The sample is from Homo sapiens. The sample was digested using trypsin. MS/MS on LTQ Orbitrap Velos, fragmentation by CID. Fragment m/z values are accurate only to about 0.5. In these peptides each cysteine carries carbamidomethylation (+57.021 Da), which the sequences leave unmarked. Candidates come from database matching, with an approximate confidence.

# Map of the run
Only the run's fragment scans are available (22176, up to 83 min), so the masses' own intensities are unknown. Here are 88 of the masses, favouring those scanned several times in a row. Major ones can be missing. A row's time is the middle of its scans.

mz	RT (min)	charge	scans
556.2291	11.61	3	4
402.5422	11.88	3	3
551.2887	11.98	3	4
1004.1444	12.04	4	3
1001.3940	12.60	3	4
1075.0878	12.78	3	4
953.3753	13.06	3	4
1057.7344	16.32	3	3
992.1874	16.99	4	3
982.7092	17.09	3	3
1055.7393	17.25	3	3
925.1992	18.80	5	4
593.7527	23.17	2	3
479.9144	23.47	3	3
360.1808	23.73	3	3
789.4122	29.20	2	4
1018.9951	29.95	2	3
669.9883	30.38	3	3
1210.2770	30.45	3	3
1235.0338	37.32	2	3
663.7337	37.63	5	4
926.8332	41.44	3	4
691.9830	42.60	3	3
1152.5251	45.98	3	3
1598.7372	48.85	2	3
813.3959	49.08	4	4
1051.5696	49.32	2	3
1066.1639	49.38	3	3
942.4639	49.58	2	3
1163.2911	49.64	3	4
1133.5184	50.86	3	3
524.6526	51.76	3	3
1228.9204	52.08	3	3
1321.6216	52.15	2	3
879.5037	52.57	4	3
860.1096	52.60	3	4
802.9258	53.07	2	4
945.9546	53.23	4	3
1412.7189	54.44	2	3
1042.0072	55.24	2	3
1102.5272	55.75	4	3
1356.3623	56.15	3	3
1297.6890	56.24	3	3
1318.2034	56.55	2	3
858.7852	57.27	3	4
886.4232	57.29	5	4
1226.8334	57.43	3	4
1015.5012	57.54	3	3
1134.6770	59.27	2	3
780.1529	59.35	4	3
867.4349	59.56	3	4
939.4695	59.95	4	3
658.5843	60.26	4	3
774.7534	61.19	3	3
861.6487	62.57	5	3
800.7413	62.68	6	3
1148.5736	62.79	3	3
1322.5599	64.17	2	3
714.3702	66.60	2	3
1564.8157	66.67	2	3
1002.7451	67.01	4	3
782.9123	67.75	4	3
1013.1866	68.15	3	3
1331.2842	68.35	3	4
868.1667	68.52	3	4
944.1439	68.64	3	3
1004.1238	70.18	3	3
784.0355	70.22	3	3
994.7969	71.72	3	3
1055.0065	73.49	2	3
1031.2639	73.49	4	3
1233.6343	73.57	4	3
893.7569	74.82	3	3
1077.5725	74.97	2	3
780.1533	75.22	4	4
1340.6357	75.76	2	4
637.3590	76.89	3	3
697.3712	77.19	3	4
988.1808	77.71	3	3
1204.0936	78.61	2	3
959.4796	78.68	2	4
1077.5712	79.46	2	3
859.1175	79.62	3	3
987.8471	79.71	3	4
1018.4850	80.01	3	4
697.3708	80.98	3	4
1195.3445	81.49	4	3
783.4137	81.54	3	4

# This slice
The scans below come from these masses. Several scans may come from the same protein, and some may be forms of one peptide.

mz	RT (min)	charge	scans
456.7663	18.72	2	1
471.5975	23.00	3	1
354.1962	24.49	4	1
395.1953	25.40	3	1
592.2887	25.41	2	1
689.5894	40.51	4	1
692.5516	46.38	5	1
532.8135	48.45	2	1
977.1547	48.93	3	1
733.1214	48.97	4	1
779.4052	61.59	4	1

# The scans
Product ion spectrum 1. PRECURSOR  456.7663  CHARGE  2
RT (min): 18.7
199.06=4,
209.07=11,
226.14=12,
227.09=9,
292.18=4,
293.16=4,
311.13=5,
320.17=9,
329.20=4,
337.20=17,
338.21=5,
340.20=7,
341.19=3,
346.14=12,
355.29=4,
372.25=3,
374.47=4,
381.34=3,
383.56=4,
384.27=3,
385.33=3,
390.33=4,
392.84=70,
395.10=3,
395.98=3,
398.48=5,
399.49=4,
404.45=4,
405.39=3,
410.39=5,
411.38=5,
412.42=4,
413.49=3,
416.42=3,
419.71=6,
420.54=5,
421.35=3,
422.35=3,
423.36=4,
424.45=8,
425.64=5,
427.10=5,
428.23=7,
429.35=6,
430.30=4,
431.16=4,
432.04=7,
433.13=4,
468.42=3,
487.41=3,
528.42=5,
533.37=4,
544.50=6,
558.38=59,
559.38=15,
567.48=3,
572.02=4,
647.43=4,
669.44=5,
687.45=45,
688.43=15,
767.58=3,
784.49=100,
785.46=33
Hits:
* KPELVNGR (99%)
Matched peaks:
m/z 784.49: y(7)
m/z 392.84: y(7)^2
m/z 558.38: y(5)
m/z 687.45: y(6)
m/z 785.46: y(7)+i
m/z 337.20: b(3)-18
m/z 559.38: y(5)+i
m/z 688.43: y(6)+i
m/z 226.14: b(2)
m/z 346.14: y(3)
m/z 209.07: b(2)-17
m/z 428.23: y(4)-17
m/z 669.44: y(6)-18
m/z 329.20: y(3)-17
m/z 355.29: b(3)
m/z 468.42: b(4)
m/z 567.48: b(5)

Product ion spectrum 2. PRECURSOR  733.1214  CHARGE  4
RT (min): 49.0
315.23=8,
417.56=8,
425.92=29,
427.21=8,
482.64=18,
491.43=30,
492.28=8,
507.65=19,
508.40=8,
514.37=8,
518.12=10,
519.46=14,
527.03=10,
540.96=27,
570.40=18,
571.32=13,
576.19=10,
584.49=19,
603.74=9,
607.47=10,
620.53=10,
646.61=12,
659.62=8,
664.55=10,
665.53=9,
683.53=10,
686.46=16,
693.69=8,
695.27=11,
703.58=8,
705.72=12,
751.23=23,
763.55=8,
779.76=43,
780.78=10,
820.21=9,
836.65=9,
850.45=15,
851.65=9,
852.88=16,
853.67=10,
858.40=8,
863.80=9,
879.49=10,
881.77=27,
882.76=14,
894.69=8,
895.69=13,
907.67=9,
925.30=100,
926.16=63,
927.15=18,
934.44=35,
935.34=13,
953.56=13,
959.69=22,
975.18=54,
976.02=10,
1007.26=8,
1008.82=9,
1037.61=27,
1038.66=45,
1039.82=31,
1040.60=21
Hits:
* KPDVSHGEMVSGFGPIYN[Deamidated]YKDTIVFK (50%)
* KPDVSHGEMVSGFGPIYNYKDTIVFK as its M+1 isotope (35%)
Matched peaks, assuming the first:
m/z 925.30: y(16)^2
m/z 975.18: y(17)^2
m/z 779.76: y(13)^2
m/z 934.44: y(25)^3
m/z 491.43: b(9)^2
m/z 425.92: b(8)^2 or y(7)^2
m/z 540.96: b(10)^2
m/z 584.49: b(11)^2
m/z 686.46: b(13)^2
m/z 850.45: y(7) or b(8)
m/z 607.47: y(5)
m/z 820.21: b(16)^2
m/z 763.55: b(15)^2

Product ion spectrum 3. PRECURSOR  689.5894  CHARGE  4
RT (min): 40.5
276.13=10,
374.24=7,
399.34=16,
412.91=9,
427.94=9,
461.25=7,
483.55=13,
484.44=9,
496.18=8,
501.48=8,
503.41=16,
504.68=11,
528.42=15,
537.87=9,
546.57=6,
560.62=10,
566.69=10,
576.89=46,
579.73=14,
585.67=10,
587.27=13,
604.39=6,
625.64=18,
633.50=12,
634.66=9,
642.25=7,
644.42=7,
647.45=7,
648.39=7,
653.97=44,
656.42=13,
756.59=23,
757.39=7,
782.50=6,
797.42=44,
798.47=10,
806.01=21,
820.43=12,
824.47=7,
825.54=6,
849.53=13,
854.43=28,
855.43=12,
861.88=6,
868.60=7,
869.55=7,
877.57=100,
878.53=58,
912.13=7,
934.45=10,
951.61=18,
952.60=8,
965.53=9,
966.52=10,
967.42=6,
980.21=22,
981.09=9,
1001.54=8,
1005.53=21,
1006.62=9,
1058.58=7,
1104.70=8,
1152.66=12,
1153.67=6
Hits:
* ITCRKPDVSHGEMVSGFGPIYNYK (90%)
Matched peaks:
m/z 877.57: b(16)^2
m/z 653.97: b(18)^3
m/z 797.42: y(6)
m/z 854.43: y(7)
m/z 756.59: b(13)^2 or b(6)
m/z 980.21: b(18)^2
m/z 806.01: b(14)^2
m/z 951.61: b(17)^2
m/z 399.34: y(6)^2
m/z 849.53: b(15)^2
m/z 587.27: y(4)
m/z 855.43: y(7)+i
m/z 504.68: b(13)^3
m/z 798.47: y(6)+i
m/z 427.94: y(7)^2
m/z 537.87: b(14)^3
m/z 1001.54: y(8)
m/z 501.48: y(8)^2
m/z 642.25: b(5)-17
m/z 1058.58: y(9)

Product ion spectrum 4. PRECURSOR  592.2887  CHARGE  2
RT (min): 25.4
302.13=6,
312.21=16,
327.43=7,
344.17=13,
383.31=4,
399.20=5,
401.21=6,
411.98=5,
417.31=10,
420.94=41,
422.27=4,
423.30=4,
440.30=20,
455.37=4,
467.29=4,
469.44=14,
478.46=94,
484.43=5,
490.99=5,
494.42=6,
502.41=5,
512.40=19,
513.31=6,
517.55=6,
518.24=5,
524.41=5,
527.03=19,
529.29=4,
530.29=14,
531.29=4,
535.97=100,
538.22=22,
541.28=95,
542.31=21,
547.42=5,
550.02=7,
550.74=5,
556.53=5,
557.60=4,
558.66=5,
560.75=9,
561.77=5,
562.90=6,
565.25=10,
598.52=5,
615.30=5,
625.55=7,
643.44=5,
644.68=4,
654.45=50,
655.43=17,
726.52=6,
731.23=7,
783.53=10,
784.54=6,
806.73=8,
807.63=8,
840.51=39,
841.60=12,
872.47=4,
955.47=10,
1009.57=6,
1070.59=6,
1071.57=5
Hits:
* LN[Deamidated]N[Deamidated]GEITQHR (99%)
Matched peaks:
m/z 535.97: y(9)^2
m/z 541.28: y(4)
m/z 478.46: y(8)^2
m/z 654.45: y(5)
m/z 420.94: y(7)^2
m/z 840.51: y(7)
m/z 542.31: y(4)+i
m/z 440.30: y(3)
m/z 527.03: y(9)-18^2
m/z 655.43: y(5)+i
m/z 312.21: y(2)
m/z 530.29: b(5)
m/z 469.44: y(8)-18^2
m/z 344.17: b(3)
m/z 841.60: y(7)+i
m/z 955.47: y(8)
m/z 783.53: y(6)
m/z 784.54: y(6)+i
m/z 401.21: b(4)
m/z 1070.59: y(9)
m/z 1009.57: b(9)
m/z 1071.57: y(9)+i
m/z 643.44: b(6)
m/z 524.41: y(4)-17
m/z 531.29: b(5)+i
m/z 872.47: b(8)
m/z 422.27: y(3)-18

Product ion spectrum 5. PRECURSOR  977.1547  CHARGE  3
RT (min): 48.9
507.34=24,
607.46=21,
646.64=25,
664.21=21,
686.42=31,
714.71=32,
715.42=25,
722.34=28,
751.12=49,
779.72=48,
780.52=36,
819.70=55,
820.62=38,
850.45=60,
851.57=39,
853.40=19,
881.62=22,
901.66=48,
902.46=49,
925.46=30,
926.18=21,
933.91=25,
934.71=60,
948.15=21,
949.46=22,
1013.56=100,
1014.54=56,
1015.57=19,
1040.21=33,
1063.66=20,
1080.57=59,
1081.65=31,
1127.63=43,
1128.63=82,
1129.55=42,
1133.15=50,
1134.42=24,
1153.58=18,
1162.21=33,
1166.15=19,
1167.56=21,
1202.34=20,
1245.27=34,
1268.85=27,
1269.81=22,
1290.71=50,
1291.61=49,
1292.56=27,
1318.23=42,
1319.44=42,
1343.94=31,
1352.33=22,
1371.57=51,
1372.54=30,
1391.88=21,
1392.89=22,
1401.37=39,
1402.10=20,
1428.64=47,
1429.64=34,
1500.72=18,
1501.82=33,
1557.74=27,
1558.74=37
Hits:
* KPDVSHGEMVSGFGPIYN[Deamidated]YKDTIVFK (90%)
Matched peaks:
m/z 1013.56: y(8)
m/z 1128.63: y(9)
m/z 934.71: y(25)^3
m/z 850.45: y(7)
m/z 1080.57: b(10)
m/z 1014.54: y(8)+i
m/z 819.70: b(16)^2
m/z 1371.57: b(13)
m/z 1291.61: y(10)
m/z 902.46: y(24)^3
m/z 779.72: y(13)^2
m/z 901.66: b(17)^2
m/z 1428.64: b(14)
m/z 1129.55: y(9)+i
m/z 1401.37: y(25)^2
m/z 851.57: y(7)+i
m/z 1558.74: y(13)
m/z 1429.64: b(14)+i
m/z 1501.82: y(12)
m/z 1162.21: b(21)^2
m/z 714.71: b(14)^2
m/z 686.42: b(13)^2
m/z 1081.65: b(10)+i
m/z 925.46: y(16)^2
m/z 1372.54: b(13)+i
m/z 722.34: y(6)
m/z 1292.56: y(10)+i
m/z 507.34: y(8)^2
m/z 1167.56: b(11)
m/z 607.46: y(5)
m/z 664.21: b(6)
m/z 1202.34: y(21)^2
m/z 853.40: y(14)^2

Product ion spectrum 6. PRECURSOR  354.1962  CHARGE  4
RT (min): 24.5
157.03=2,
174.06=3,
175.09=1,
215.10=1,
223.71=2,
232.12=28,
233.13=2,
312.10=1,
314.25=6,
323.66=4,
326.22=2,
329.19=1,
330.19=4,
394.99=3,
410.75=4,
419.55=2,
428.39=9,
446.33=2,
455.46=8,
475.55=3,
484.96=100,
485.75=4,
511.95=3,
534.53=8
Hits:
* ALCRKPELVN[Deamidated]GR (98%)
Matched peaks:
m/z 484.96: b(8)^2
m/z 232.12: y(2)
m/z 428.39: b(7)^2
m/z 534.53: b(9)^2
m/z 330.19: y(3)-17
m/z 174.06: y(3)^2
m/z 223.71: y(4)^2

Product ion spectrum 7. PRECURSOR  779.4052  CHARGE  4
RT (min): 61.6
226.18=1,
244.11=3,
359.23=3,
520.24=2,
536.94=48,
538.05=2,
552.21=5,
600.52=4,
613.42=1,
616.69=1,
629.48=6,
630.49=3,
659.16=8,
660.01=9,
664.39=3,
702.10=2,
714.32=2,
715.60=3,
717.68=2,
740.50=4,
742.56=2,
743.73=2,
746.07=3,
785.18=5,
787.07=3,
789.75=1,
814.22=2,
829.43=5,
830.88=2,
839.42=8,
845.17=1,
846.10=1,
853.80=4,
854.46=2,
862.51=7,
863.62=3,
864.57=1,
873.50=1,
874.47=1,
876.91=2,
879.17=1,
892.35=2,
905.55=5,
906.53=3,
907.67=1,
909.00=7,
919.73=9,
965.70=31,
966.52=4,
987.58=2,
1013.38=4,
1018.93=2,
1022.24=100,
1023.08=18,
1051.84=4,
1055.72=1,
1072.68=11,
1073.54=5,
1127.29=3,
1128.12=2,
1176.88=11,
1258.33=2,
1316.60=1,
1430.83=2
Hits:
* FRVVSMDENFHPLN[Deamidated]ELIPLVYIQDPK (80%)
* FRVVSMDEN[Deamidated]FHPLNELIPLVYIQDPK (5%)
Matched peaks, assuming the first:
m/z 1022.24: b(17)^2
m/z 536.94: y(9)^2
m/z 965.70: b(16)^2
m/z 1072.68: y(9)
m/z 1176.88: b(20)^2
m/z 919.73: b(23)^3
m/z 909.00: b(15)^2
m/z 862.51: y(7)
m/z 1073.54: y(9)+i
m/z 600.52: y(5)
m/z 787.07: b(13)^2
m/z 1127.29: b(19)^2
m/z 863.62: y(7)+i
m/z 359.23: y(3)
m/z 1258.33: b(21)^2

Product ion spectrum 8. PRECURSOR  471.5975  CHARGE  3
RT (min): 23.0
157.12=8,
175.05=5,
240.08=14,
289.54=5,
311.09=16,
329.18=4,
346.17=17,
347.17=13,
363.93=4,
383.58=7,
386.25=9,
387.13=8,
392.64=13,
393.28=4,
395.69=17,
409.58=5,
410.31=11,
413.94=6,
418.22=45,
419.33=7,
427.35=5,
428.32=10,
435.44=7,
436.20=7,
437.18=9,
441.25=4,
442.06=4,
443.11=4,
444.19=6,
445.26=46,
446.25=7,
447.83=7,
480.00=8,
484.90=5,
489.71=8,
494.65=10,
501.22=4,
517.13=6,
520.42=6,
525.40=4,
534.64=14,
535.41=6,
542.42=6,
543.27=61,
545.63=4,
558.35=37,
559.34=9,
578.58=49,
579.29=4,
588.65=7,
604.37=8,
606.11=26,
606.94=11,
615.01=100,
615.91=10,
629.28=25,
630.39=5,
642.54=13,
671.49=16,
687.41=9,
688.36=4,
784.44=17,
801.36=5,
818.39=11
Relative to scan 1, the neutral mass is about 500.25 Da heavier. Recurring here: scan 1's y(3), y(5), y(6), y(7) and y(7)^2.
Hits:
* ALCRKPELVNGR (99%)
Matched peaks:
m/z 615.01: y(10)^2
m/z 445.26: y(4)
m/z 558.35: y(5)
m/z 629.28: b(5)
m/z 346.17: y(3)
m/z 784.44: y(7)
m/z 671.49: y(11)^2
m/z 534.64: b(9)^2 or y(9)^2
m/z 392.64: y(7)^2
m/z 410.31: y(10)^3
m/z 428.32: b(7)^2 or y(4)-17
m/z 687.41: y(6)
m/z 559.34: y(5)+i
m/z 157.12: a(2) or y(1)-18
m/z 446.25: y(4)+i
m/z 630.39: b(5)+i
m/z 484.90: b(8)^2
m/z 175.05: y(1)
m/z 329.18: y(3)-17
m/z 501.22: b(4)
m/z 688.36: y(6)+i

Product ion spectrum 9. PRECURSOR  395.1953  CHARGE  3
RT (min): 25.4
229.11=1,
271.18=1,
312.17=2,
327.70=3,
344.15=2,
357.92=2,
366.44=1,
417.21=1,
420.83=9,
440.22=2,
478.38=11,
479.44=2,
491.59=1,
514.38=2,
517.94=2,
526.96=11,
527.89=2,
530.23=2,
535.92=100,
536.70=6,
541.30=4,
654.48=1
Same neutral mass as scan 4, in a different charge state and at about the same time. The peaks in common include scan 4's b(5), y(3), y(4), y(7)^2, y(8)^2 and y(9)^2.
Hits:
* LN[Deamidated]N[Deamidated]GEITQHR (99%)
Matched peaks:
m/z 535.92: y(9)^2
m/z 478.38: y(8)^2
m/z 526.96: y(9)-18^2
m/z 420.83: y(7)^2
m/z 541.30: y(4)
m/z 327.70: y(5)^2
m/z 440.22: y(3)
m/z 530.23: b(5)

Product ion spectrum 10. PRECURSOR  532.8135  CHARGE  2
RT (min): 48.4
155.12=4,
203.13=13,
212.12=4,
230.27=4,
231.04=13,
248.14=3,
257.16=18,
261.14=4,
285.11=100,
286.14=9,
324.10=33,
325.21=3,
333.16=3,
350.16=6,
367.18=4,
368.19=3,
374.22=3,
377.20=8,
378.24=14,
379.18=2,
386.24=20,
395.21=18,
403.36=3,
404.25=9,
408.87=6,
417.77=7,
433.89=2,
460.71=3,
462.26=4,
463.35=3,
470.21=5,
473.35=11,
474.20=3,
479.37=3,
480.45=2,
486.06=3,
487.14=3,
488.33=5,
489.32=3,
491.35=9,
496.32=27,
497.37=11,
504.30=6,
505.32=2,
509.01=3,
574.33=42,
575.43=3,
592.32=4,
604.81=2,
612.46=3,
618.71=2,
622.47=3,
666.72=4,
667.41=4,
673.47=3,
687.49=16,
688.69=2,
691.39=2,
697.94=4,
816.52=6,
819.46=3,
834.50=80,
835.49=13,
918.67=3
Hits:
* VMFLTVQVK (99%)
Matched peaks:
m/z 834.50: y(7)
m/z 574.33: y(5)
m/z 687.49: y(6)
m/z 378.24: b(3)
m/z 231.04: b(2)
m/z 203.13: a(2)
m/z 835.49: y(7)+i
m/z 473.35: y(4)
m/z 491.35: b(4)
m/z 417.77: y(7)^2
m/z 350.16: a(3)
m/z 816.52: y(7)-18
m/z 592.32: b(5)
m/z 374.22: y(3)
m/z 575.43: y(5)+i
m/z 474.20: y(4)+i
m/z 673.47: b(6)-18
m/z 918.67: b(8)
m/z 819.46: b(7)
m/z 691.39: b(6)
m/z 379.18: b(3)+i
m/z 688.69: y(6)+i

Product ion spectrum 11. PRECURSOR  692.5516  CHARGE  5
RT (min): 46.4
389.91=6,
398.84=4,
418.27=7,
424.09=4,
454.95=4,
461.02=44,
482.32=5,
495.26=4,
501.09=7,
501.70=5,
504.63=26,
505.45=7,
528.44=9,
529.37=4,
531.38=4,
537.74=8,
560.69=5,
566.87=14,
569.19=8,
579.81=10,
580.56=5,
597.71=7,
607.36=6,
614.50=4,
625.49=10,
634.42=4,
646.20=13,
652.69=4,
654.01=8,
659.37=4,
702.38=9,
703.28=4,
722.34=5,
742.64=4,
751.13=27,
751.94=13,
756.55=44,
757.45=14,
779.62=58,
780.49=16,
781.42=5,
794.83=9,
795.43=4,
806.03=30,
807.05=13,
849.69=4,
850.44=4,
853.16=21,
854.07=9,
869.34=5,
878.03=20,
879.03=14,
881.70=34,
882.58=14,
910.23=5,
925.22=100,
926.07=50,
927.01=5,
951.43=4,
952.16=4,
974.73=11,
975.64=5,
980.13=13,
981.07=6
Relative to scan 3, this peptide measures about 703.39 Da heavier. Recurring here: that scan's b(14)^2, b(16)^2 and b(18)^2. Moved by the same mass, divided by the ion's charge: scan 3's y(6)^2 to 751.13 (y(12)^2 here), y(7)^2 to 779.62 (y(13)^2 here), y(8)^2 to 853.16 (y(14)^2 here).
Hits:
* ITCRKPDVSHGEMVSGFGPIYNYKDTIVFK (99%)
Matched peaks:
m/z 925.22: y(16)^2
m/z 779.62: y(13)^2
m/z 756.55: b(6) or b(13)^2
m/z 881.70: y(15)^2
m/z 806.03: b(14)^2
m/z 751.13: y(12)^2
m/z 853.16: y(14)^2
m/z 878.03: b(16)^2
m/z 566.87: b(15)^3
m/z 980.13: b(18)^2
m/z 974.73: y(17)^2
m/z 702.38: y(11)^2
m/z 607.36: y(5)
m/z 722.34: y(6)
m/z 659.37: b(5)
m/z 531.38: b(4)
m/z 850.44: y(7)

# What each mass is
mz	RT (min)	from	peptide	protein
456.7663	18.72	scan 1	KPELVNGR	C4BPA
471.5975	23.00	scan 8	ALCRKPELVNGR	C4BPA
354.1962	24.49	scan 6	ALCRKPELVN[Deamidated]GR	C4BPA
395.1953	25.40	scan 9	LN[Deamidated]N[Deamidated]GEITQHR	C4BPA
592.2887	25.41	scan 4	LN[Deamidated]N[Deamidated]GEITQHR	C4BPA
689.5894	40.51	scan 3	ITCRKPDVSHGEMVSGFGPIYNYK	C4BPA
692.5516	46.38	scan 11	ITCRKPDVSHGEMVSGFGPIYNYKDTIVFK	C4BPA
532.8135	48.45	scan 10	VMFLTVQVK	A2M
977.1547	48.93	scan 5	KPDVSHGEMVSGFGPIYN[Deamidated]YKDTIVFK	C4BPA
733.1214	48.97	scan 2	KPDVSHGEMVSGFGPIYN[Deamidated]YKDTIVFK (uncertain)	C4BPA
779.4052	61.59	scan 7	FRVVSMDENFHPLN[Deamidated]ELIPLVYIQDPK (site uncertain)	A2M

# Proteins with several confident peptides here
- Scans 1, 2, 3, 4, 5, 6, 8, 9 and 11: 6 peptides of C4b-binding protein alpha chain (C4BPA, P04003). These scans cover residues 237-266, 370-379 and 482-493 of its 597 residues.
- Scans 7 and 10: 2 peptides of Alpha-2-macroglobulin (A2M, P01023). These scans cover residues 100-108 and 146-171 of its 1474 residues.